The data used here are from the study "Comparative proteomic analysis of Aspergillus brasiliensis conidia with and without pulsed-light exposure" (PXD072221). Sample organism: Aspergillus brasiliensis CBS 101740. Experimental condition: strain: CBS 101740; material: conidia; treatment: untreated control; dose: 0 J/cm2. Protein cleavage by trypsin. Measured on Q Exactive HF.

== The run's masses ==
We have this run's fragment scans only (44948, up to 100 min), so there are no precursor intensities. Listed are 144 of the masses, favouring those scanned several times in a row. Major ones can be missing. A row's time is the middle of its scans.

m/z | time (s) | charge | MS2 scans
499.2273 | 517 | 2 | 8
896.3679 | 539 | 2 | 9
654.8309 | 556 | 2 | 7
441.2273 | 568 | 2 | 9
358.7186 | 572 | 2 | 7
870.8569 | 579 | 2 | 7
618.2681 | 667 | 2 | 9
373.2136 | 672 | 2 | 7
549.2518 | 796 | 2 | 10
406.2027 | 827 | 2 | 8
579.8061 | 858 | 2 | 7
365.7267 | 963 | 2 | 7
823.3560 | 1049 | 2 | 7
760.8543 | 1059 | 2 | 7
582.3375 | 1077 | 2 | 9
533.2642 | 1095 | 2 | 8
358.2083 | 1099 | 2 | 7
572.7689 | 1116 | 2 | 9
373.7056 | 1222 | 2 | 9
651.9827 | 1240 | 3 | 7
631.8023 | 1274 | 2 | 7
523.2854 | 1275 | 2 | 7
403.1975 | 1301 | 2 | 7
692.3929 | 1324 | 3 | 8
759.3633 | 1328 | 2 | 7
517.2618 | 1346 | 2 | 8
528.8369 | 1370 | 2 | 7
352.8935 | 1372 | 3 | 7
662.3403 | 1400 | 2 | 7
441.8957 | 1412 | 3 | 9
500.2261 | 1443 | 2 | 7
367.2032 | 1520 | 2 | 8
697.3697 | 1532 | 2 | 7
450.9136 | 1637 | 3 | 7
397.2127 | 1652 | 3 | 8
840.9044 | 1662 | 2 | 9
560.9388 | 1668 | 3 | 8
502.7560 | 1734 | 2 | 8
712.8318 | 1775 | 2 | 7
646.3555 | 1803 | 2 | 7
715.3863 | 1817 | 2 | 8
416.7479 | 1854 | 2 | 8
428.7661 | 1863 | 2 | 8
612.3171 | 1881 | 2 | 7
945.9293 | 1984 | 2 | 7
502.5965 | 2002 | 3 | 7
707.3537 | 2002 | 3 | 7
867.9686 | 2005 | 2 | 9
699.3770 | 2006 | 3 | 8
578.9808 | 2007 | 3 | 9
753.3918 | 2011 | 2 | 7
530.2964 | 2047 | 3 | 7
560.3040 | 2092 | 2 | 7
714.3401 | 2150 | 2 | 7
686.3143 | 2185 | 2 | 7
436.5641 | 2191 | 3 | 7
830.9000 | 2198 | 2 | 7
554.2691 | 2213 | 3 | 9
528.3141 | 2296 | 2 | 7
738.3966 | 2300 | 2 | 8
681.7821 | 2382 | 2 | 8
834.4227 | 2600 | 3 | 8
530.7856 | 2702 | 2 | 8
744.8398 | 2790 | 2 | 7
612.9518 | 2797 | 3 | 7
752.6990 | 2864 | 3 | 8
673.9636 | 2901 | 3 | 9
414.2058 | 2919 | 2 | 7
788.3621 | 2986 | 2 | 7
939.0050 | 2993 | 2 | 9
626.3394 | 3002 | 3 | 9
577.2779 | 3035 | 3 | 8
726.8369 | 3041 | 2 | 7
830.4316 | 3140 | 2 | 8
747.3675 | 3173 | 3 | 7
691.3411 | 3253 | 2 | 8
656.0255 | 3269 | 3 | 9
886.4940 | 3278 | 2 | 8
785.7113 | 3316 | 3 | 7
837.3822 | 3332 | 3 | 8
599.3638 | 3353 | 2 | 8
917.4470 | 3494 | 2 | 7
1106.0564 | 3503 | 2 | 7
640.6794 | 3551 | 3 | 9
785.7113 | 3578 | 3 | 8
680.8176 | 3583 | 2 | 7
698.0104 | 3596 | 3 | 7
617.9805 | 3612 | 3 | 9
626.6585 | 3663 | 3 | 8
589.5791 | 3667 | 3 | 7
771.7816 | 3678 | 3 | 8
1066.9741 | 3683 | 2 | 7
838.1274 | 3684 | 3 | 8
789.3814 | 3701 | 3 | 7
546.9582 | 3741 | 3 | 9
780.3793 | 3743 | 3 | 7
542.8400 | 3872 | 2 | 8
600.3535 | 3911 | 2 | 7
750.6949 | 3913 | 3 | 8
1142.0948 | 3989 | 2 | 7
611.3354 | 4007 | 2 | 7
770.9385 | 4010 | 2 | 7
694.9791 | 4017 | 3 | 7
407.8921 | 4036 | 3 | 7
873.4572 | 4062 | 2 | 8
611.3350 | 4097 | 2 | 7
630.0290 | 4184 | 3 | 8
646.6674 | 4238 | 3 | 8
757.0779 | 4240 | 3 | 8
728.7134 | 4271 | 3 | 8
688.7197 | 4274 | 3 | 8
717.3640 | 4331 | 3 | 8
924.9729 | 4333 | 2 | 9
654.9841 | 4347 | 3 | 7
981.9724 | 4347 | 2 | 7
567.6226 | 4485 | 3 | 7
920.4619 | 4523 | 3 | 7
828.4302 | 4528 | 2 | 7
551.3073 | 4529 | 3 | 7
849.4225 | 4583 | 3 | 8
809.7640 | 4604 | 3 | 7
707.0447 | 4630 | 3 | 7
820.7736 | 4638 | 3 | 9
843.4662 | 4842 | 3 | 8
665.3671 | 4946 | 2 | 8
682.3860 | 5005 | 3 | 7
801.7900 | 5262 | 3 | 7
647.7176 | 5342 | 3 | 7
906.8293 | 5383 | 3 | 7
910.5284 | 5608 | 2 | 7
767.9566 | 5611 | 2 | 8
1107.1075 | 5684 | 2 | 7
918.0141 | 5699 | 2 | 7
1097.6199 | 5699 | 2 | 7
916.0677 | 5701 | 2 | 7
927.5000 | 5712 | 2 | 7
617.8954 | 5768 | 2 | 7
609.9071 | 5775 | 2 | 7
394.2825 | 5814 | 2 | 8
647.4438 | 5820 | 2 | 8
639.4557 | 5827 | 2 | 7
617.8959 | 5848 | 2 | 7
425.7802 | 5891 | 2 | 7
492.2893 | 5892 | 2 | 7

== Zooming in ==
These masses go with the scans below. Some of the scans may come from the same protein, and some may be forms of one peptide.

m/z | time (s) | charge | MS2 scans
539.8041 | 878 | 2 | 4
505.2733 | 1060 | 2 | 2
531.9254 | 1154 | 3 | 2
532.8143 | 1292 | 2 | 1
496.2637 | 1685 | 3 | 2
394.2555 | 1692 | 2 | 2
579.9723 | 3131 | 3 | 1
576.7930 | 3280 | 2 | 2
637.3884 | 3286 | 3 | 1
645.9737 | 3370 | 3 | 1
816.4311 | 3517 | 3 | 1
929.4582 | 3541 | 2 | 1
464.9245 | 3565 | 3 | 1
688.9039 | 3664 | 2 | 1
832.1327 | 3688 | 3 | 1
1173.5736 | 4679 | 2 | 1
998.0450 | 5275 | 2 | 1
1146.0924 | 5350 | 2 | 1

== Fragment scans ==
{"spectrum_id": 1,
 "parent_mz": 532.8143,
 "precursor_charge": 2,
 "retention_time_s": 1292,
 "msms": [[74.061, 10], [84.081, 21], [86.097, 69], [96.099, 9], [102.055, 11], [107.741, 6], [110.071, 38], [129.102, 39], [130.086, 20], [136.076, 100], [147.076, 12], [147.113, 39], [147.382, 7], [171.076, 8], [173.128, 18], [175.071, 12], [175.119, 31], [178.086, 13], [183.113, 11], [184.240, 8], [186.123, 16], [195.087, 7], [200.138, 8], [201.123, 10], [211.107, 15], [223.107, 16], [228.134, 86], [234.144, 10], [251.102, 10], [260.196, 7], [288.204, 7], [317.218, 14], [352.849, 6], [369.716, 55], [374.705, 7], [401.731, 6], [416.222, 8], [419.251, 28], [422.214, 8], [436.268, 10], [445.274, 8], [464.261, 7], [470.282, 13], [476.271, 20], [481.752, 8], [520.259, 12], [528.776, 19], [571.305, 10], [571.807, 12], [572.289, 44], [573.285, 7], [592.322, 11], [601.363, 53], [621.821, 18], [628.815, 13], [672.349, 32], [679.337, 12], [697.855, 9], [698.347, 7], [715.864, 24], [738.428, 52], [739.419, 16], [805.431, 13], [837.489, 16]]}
What each peak is: 147.11 [y1 +K], 260.20 [y2 +L], 317.22 [y3 +G], 445.27 [y4 +Q], 601.36 [y6 +GV], 738.43 [y7 +H], 369.72 [y7²⁺], 837.49 [y8 +V], 419.25 [y8²⁺], 476.27 [y9²⁺ +N], 228.13 [b2 +LN], 464.26 [b4 +VH], 374.71 [b7²⁺ +GVQ], 805.43 [b8 +G], 129.10 [y1-H2O], 130.09 [y1-NH3], 211.11 [b2-NH3], 200.14 [a2], 436.27 [a4], 195.09 [internal HG], 422.21 [internal HGVQ], 84.08 [K-NH3 immonium], 86.10 [L/I immonium], 110.07 [H immonium]
Peptide call: LNVHGVQGLK
P(correct): 0.99
Source protein: Glucose-methanol-choline oxidoreductase N-terminal domain-containing protein (ASPBRDRAFT_197368, A0A1L9UG76)

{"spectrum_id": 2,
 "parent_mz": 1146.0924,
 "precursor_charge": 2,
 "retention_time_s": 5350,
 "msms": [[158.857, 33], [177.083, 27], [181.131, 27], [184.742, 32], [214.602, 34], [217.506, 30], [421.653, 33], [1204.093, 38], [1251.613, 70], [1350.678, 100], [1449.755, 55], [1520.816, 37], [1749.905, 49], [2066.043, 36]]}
What each peak is: 1251.61 [y11], 1350.68 [y12 +V], 1449.76 [y13 +V], 1520.82 [y14 +A], 1749.91 [y17 +GAT]
Peptide call: ELADLGATAVVTEAELLSGEFR
P(correct): 0.60
Source protein: enoyl-[acyl-carrier-protein] reductase (ASPBRDRAFT_28319, A0A1L9UUG7), if the peptide is right

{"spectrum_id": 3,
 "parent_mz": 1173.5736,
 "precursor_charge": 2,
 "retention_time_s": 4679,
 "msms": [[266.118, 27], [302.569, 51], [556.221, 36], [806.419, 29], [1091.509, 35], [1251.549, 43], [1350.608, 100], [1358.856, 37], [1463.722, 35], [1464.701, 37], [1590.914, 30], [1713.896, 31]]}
What each peak is: 1091.51 [y12], 1251.55 [y13 +C[Carbamidomethyl]], 1350.61 [y14 +V], 1463.72 [y15 +I], 556.22 [internal PDEVD]
Peptide call: TIPDEVDIIVC[Carbamidomethyl]GGGSTGC[Carbamidomethyl]VIAGR
P(correct): 0.60
Source protein: Glucose-methanol-choline oxidoreductase N-terminal domain-containing protein (ASPBRDRAFT_197368, A0A1L9UG76), if the peptide is right

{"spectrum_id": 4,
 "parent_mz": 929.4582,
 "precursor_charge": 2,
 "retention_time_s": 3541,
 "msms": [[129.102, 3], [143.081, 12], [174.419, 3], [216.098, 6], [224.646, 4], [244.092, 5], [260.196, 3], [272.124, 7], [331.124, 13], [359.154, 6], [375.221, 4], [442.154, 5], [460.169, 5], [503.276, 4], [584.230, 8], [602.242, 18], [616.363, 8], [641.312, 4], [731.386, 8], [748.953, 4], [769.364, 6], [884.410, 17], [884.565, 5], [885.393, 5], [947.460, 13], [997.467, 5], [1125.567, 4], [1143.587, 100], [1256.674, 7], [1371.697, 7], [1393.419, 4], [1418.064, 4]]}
What each peak is: 260.20 [y2 +LK], 375.22 [y3 +D], 503.28 [y4 +Q], 616.36 [y5 +L], 731.39 [y6 +D], 947.46 [y8 +TD], 1143.59 [y10 +PV], 1256.67 [y11 +I], 1371.70 [y12 +D], 143.08 [b2 +AA], 272.12 [b3 +E], 359.15 [b4 +S], 602.24 [b6 +QD], 129.10 [y1-H2O], 1125.57 [y10-H2O], 584.23 [b6-H2O], 216.10 [internal SQ], 244.09 [internal QD], 331.12 [internal SQD], 460.17 [internal ESQD], 641.31 [internal PVTDDL]
Peptide call: AAESQDIPVTDDLQDLK
P(correct): 0.99
Source protein: Glucose-methanol-choline oxidoreductase N-terminal domain-containing protein (ASPBRDRAFT_197368, A0A1L9UG76)

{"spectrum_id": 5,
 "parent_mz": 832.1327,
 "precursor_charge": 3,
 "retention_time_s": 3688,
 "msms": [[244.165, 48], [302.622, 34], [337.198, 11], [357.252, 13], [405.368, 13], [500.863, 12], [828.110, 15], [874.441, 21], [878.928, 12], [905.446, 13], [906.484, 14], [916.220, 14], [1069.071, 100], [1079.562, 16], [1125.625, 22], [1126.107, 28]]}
What each peak is: 244.17 [y2 +PK], 357.25 [y3 +L], 874.44 [b7], 1069.07 [b20²⁺]
Peptide call: RIQEAFEIATSGRPGPVLVDLPK selected as M+1
P(correct): 0.60
Source protein: Acetolactate synthase (ASPBRDRAFT_55175, A0A1L9UJX2), if the peptide is right

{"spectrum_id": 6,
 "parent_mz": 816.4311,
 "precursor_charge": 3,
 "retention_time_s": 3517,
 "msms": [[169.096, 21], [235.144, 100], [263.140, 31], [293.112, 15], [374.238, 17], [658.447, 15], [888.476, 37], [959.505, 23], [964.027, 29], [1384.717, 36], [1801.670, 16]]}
What each peak is: 374.24 [y4], 888.48 [y9], 959.51 [y10 +A], 1384.72 [y15], 263.14 [b2 +VY], 235.14 [a2], 293.11 [internal YE]
Peptide call: VYEEWNLKGTGPLATNGIEAGVK selected as M+1
P(correct): 0.55
Source protein: Glucose-methanol-choline oxidoreductase N-terminal domain-containing protein (ASPBRDRAFT_197368, A0A1L9UG76), if the peptide is right

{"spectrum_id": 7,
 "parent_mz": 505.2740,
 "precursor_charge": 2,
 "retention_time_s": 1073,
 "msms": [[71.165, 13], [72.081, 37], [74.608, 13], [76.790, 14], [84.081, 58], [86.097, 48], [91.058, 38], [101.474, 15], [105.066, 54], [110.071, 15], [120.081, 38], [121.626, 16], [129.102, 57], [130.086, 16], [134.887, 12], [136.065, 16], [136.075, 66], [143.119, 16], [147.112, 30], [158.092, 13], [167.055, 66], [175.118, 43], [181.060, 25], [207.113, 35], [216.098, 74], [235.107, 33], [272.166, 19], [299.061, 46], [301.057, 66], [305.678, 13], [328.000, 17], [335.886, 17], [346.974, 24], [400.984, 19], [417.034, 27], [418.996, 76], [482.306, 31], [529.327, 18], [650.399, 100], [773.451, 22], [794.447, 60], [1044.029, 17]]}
What each peak is: 175.12 [y1 +R], 272.17 [y2 +P], 482.31 [y4 +PL], 650.40 [y6 +PA], 794.45 [y8 +GS], 216.10 [b2 +SQ], 158.09 [y1-NH3], 86.10 [L/I immonium]
Peptide call: SQGSPAPLPR
P(correct): 0.99
Source protein: mRNA 3'-end-processing protein RNA14 (ASPBRDRAFT_38540, A0A1L9UWZ3)

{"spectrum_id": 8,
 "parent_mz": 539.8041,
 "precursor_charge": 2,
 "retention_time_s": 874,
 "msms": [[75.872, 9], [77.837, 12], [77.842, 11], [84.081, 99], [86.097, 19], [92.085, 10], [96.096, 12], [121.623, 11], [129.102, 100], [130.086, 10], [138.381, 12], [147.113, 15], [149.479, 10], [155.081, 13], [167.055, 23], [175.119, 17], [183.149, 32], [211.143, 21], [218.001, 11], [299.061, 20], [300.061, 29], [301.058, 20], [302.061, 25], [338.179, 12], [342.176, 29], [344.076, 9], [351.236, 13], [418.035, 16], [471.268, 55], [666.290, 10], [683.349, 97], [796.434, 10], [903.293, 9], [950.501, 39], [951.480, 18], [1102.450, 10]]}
What each peak is: 175.12 [y1 +R], 471.27 [y4 +APQ], 683.35 [y6 +PD], 342.18 [y6²⁺], 796.43 [y7 +L], 950.50 [y9 +GP], 84.08 [K-NH3 immonium], 86.10 [L/I immonium]
Peptide call: KGPLPDAPQR
P(correct): 0.99
Source protein: RRM domain-containing protein (ASPBRDRAFT_59357, A0A1L9U5H6)

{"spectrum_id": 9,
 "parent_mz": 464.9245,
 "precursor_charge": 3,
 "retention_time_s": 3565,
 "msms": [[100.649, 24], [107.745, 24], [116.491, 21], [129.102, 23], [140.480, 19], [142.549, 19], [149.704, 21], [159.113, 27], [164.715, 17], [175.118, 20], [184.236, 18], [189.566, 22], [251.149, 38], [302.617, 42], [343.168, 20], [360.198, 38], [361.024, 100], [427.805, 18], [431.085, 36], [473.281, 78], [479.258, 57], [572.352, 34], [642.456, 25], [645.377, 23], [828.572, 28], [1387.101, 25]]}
What each peak is: 175.12 [y1 +R], 360.20 [y3 +NA], 473.28 [y4 +I], 572.35 [y5 +V], 251.15 [b2 +HL], 479.26 [b4 +ID], 343.17 [y3-NH3]
Peptide call: HLIDINDVINAR
P(correct): 0.99
Source protein: mRNA 3'-end-processing protein RNA14 (ASPBRDRAFT_38540, A0A1L9UWZ3)

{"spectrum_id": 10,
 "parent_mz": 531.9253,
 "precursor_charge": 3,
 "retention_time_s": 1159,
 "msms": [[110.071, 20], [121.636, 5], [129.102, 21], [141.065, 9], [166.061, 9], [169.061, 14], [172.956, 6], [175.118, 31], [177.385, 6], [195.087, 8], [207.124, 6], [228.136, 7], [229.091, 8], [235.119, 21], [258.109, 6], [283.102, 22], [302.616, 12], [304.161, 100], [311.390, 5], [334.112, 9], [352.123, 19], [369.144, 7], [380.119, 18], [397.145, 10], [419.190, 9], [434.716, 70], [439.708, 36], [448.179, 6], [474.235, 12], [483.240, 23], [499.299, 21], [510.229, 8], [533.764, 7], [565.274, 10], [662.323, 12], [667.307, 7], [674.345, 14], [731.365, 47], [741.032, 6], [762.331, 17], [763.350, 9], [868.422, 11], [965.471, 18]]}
What each peak is: 175.12 [y1 +R], 304.16 [y2 +E], 419.19 [y3 +D], 674.35 [y6 +GVV], 731.37 [y7 +G], 868.42 [y8 +H], 434.72 [y8²⁺], 965.47 [y9 +P], 483.24 [y9²⁺], 533.76 [y10²⁺ +T], 474.24 [y9-H2O²⁺], 169.06 [b2-H2O], 283.10 [b3-H2O], 397.15 [b4-H2O], 510.23 [b5-H2O], 195.09 [internal HG], 207.12 [internal PH-CO], 229.09 [internal NN], 235.12 [internal PH], 110.07 [H immonium]
Peptide call: EGNNLTPHGGVVDER
P(correct): 0.99
Source protein: Glucose-methanol-choline oxidoreductase N-terminal domain-containing protein (ASPBRDRAFT_197368, A0A1L9UG76)

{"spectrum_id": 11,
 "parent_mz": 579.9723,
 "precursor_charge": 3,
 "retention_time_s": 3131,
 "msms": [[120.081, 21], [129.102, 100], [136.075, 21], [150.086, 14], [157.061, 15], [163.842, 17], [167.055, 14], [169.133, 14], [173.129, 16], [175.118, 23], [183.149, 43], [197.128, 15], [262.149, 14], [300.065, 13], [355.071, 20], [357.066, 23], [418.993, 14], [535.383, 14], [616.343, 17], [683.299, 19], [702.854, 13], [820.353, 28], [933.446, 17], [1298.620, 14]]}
What each peak is: 175.12 [y1 +R], 262.15 [y2 +S], 683.30 [y5 +EYE], 820.35 [y6 +H], 933.45 [y7 +L], 1298.62 [y10 +FAF], 120.08 [F immonium], 136.08 [Y immonium]
Peptide call: TKPIFAFLHEYESR
P(correct): 0.85
Source protein: mRNA 3'-end-processing protein RNA14 (ASPBRDRAFT_38540, A0A1L9UWZ3)

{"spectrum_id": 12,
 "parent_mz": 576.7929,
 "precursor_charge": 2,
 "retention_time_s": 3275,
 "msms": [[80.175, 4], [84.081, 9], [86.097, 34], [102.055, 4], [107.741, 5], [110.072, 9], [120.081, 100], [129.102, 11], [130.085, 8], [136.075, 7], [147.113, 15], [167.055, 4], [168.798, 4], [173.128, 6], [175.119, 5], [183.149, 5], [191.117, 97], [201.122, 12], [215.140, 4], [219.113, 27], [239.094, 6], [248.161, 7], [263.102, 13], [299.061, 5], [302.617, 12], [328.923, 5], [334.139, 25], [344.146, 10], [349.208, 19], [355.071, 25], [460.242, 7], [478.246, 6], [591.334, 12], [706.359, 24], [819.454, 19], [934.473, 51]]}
What each peak is: 147.11 [y1 +K], 248.16 [y2 +T], 349.21 [y3 +T], 478.25 [y4 +E], 591.33 [y5 +L], 706.36 [y6 +D], 819.45 [y7 +L], 934.47 [y8 +D], 219.11 [b2 +AF], 334.14 [b3 +D], 129.10 [y1-H2O], 130.09 [y1-NH3], 460.24 [y4-H2O], 191.12 [a2], 263.10 [internal FD], 344.15 [internal DLD], 84.08 [K-NH3 immonium], 86.10 [L/I immonium], 102.06 [E immonium], 120.08 [F immonium]
Peptide call: AFDLDLETTK
P(correct): 0.99
Source protein: Glucose-methanol-choline oxidoreductase N-terminal domain-containing protein (ASPBRDRAFT_197368, A0A1L9UG76)

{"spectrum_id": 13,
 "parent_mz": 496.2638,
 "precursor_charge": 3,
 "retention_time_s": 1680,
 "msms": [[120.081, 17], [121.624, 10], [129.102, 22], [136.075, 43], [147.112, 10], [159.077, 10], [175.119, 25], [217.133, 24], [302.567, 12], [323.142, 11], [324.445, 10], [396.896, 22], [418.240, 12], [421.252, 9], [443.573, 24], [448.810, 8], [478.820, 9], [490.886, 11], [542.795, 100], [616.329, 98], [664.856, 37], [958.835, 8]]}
What each peak is: 175.12 [y1 +R], 418.24 [y4 +TAA], 542.80 [y11²⁺], 616.33 [y12²⁺ +F], 664.86 [y13²⁺ +P], 443.57 [y13³⁺], 159.08 [b2 +AS], 120.08 [F immonium]
Peptide call: ASPFGGARPIDTAAR
P(correct): 0.90
Source protein: RRM domain-containing protein (ASPBRDRAFT_59357, A0A1L9U5H6)

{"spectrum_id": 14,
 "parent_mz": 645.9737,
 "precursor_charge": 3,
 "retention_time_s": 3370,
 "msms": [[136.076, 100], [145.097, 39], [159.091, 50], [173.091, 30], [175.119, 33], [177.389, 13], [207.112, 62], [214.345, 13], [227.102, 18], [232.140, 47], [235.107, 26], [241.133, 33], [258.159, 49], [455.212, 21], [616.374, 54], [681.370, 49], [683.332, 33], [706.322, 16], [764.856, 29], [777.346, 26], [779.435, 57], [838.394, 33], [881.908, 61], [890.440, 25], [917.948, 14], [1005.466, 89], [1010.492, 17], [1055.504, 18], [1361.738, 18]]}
What each peak is: 175.12 [y1 +R], 232.14 [y2 +G], 683.33 [y11²⁺], 764.86 [y12²⁺ +Y], 838.39 [y13²⁺ +F], 881.91 [y14²⁺ +S], 173.09 [b2 +TA], 1055.50 [b9-H2O], 145.10 [a2], 207.11 [internal SF-CO], 235.11 [internal SF], 136.08 [Y immonium], 159.09 [W immonium]
Peptide call: TASFYYSRPSEWLDGR selected as M+1
P(correct): 0.90
Source protein: Glucose-methanol-choline oxidoreductase N-terminal domain-containing protein (ASPBRDRAFT_197368, A0A1L9UG76)

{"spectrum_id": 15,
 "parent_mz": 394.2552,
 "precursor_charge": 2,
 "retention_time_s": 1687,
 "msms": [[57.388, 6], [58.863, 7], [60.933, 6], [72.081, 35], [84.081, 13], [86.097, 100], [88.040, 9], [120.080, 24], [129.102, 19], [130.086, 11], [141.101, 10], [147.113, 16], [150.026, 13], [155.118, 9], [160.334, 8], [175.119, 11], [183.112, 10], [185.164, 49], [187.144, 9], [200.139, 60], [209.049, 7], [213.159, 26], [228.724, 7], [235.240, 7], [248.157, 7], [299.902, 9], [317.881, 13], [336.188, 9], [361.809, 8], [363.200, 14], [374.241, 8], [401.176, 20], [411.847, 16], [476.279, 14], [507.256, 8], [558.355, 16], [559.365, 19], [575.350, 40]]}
What each peak is: 175.12 [y1 +R], 363.20 [y3 +TS], 476.28 [y4 +L], 575.35 [y5 +V], 213.16 [b2 +LV], 185.16 [a2], 72.08 [V immonium], 86.10 [L/I immonium]
Peptide call: LVVLTSR
P(correct): 0.65
Source protein: Proteasome subunit beta (ASPBRDRAFT_48699, A0A1L9U500), if the peptide is right

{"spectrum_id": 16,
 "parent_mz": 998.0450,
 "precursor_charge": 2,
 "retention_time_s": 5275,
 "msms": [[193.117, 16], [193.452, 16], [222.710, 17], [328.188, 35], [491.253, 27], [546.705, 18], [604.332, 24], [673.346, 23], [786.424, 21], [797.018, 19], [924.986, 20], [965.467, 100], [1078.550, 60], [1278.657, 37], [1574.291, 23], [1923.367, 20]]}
What each peak is: 965.47 [y10], 1078.55 [y11 +I], 1278.66 [y13 +SI], 328.19 [b3 +DIV], 491.25 [b4 +Y], 604.33 [b5 +L], 786.42 [b7-H2O]
Peptide call: DIVYLLSIIPSASAYNAGK
P(correct): 0.90
Source protein: mRNA 3'-end-processing protein RNA14 (ASPBRDRAFT_38540, A0A1L9UWZ3)

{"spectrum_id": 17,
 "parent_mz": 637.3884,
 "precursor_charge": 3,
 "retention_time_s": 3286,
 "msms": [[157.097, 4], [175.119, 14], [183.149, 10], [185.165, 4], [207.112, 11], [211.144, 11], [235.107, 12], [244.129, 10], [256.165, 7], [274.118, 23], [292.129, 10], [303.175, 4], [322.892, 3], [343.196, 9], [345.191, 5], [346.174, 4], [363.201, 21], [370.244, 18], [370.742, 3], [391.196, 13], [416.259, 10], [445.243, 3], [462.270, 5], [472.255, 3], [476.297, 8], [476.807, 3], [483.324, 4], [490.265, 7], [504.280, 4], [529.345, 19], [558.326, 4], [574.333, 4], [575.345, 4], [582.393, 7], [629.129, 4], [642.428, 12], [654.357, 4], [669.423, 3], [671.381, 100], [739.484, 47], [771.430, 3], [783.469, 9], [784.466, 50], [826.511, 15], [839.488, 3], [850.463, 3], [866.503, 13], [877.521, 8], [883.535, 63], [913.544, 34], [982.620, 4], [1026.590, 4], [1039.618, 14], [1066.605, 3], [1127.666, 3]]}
What each peak is: 175.12 [y1 +R], 303.18 [y2 +Q], 416.26 [y3 +L], 529.35 [y4 +I], 642.43 [y5 +L], 739.48 [y6 +P], 826.51 [y7 +S], 913.54 [y8 +S], 1127.67 [y10 +TL], 370.24 [b3 +KQI], 483.32 [b4 +I], 582.39 [b5 +V], 669.42 [b6 +S], 783.47 [b8 +GG], 866.50 [b9-H2O], 1066.61 [b11-H2O], 244.13 [internal VSG]
Peptide call: KQIIVSGGTLSSPLILQR
P(correct): 0.99
Source protein: Glucose-methanol-choline oxidoreductase N-terminal domain-containing protein (ASPBRDRAFT_197368, A0A1L9UG76)
Further peaks fit a co-eluting peptide: FSGVVLPGQTLR (2+), giving 235.11 [b2], 292.13 [b3], 391.20 [b4], 490.27 [b5], 574.33 [y5], 671.38 [y6], 784.47 [y7], 883.54 [y8], 1039.62 [y10]

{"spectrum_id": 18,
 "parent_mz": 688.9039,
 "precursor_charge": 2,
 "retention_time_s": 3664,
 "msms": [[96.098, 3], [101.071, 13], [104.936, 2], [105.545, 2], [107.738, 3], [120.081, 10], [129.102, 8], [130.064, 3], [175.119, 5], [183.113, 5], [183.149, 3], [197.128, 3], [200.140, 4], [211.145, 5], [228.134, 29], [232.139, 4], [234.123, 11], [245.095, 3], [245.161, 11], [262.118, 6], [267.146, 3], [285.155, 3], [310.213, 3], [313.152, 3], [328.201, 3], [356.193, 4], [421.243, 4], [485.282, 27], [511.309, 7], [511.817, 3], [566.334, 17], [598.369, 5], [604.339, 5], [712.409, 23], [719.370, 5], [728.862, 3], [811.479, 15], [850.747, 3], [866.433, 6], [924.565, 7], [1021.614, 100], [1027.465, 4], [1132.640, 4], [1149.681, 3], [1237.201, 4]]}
What each peak is: 175.12 [y1 +R], 232.14 [y2 +G], 485.28 [y5 +PGV], 598.37 [y6 +L], 712.41 [y7 +N], 811.48 [y8 +V], 924.57 [y9 +L], 1021.61 [y10 +P], 511.31 [y10²⁺], 1149.68 [y11 +Q], 228.13 [b3 +AGV], 356.19 [b4 +Q], 566.33 [b6 +PL], 1132.64 [y11-NH3], 101.07 [a2], 200.14 [a3], 183.15 [internal PL-CO], 211.15 [internal PL], 285.16 [internal GVQ], 310.21 [internal PLV]
Peptide call: AGVQPLVNLPGVGR
P(correct): 0.99
Source protein: Glucose-methanol-choline oxidoreductase N-terminal domain-containing protein (ASPBRDRAFT_197368, A0A1L9UG76)

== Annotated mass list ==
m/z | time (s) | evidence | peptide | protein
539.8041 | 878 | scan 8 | KGPLPDAPQR | RRM domain-containing protein (A0A1L9U5H6)
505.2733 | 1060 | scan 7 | SQGSPAPLPR | mRNA 3'-end-processing protein RNA14 (A0A1L9UWZ3)
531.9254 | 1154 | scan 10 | EGNNLTPHGGVVDER | Glucose-methanol-choline oxidoreductase N-terminal domain-containing protein (A0A1L9UG76)
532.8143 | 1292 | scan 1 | LNVHGVQGLK | Glucose-methanol-choline oxidoreductase N-terminal domain-containing protein (A0A1L9UG76)
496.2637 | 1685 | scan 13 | ASPFGGARPIDTAAR | RRM domain-containing protein (A0A1L9U5H6)
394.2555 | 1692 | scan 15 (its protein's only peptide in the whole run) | LVVLTSR (uncertain) | Proteasome subunit beta (A0A1L9U500), if the peptide is right (rests on one peptide)
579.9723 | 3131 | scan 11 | TKPIFAFLHEYESR | mRNA 3'-end-processing protein RNA14 (A0A1L9UWZ3)
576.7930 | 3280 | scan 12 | AFDLDLETTK | Glucose-methanol-choline oxidoreductase N-terminal domain-containing protein (A0A1L9UG76)
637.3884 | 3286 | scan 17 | KQIIVSGGTLSSPLILQR | Glucose-methanol-choline oxidoreductase N-terminal domain-containing protein (A0A1L9UG76)
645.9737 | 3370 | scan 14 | TASFYYSRPSEWLDGR selected as M+1 | Glucose-methanol-choline oxidoreductase N-terminal domain-containing protein (A0A1L9UG76)
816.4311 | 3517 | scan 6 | VYEEWNLKGTGPLATNGIEAGVK selected as M+1 (uncertain) | Glucose-methanol-choline oxidoreductase N-terminal domain-containing protein (A0A1L9UG76), if the peptide is right
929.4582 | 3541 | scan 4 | AAESQDIPVTDDLQDLK | Glucose-methanol-choline oxidoreductase N-terminal domain-containing protein (A0A1L9UG76)
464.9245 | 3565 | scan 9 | HLIDINDVINAR | mRNA 3'-end-processing protein RNA14 (A0A1L9UWZ3)
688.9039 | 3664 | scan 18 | AGVQPLVNLPGVGR | Glucose-methanol-choline oxidoreductase N-terminal domain-containing protein (A0A1L9UG76)
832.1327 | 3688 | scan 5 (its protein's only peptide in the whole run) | RIQEAFEIATSGRPGPVLVDLPK selected as M+1 (uncertain) | Acetolactate synthase (A0A1L9UJX2), if the peptide is right (rests on one peptide)
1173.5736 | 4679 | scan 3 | TIPDEVDIIVC[Carbamidomethyl]GGGSTGC[Carbamidomethyl]VIAGR (uncertain) | Glucose-methanol-choline oxidoreductase N-terminal domain-containing protein (A0A1L9UG76), if the peptide is right
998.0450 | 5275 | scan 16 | DIVYLLSIIPSASAYNAGK | mRNA 3'-end-processing protein RNA14 (A0A1L9UWZ3)
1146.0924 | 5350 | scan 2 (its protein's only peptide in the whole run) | ELADLGATAVVTEAELLSGEFR (uncertain) | enoyl-[acyl-carrier-protein] reductase (A0A1L9UUG7), if the peptide is right (rests on one peptide)

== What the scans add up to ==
- Scans 1, 4, 10, 12, 14, 17 and 18: 7 peptides of Glucose-methanol-choline oxidoreductase N-terminal domain-containing protein (ASPBRDRAFT_197368, A0A1L9UG76). These scans cover residues 65-80, 166-182, 262-279, 291-304, 496-505 and 583-607 of its 667 residues. Scans 3 and 6 may belong here too.
- Scans 7, 9, 11 and 16: 4 peptides of mRNA 3'-end-processing protein RNA14 (ASPBRDRAFT_38540, A0A1L9UWZ3). These scans cover residues 772-783, 803-816 and 949-977 of its 1020 residues.
- Scans 8 and 13: 2 peptides of RRM domain-containing protein (ASPBRDRAFT_59357, A0A1L9U5H6). These scans cover residues 170-179 and 339-353 of its 496 residues.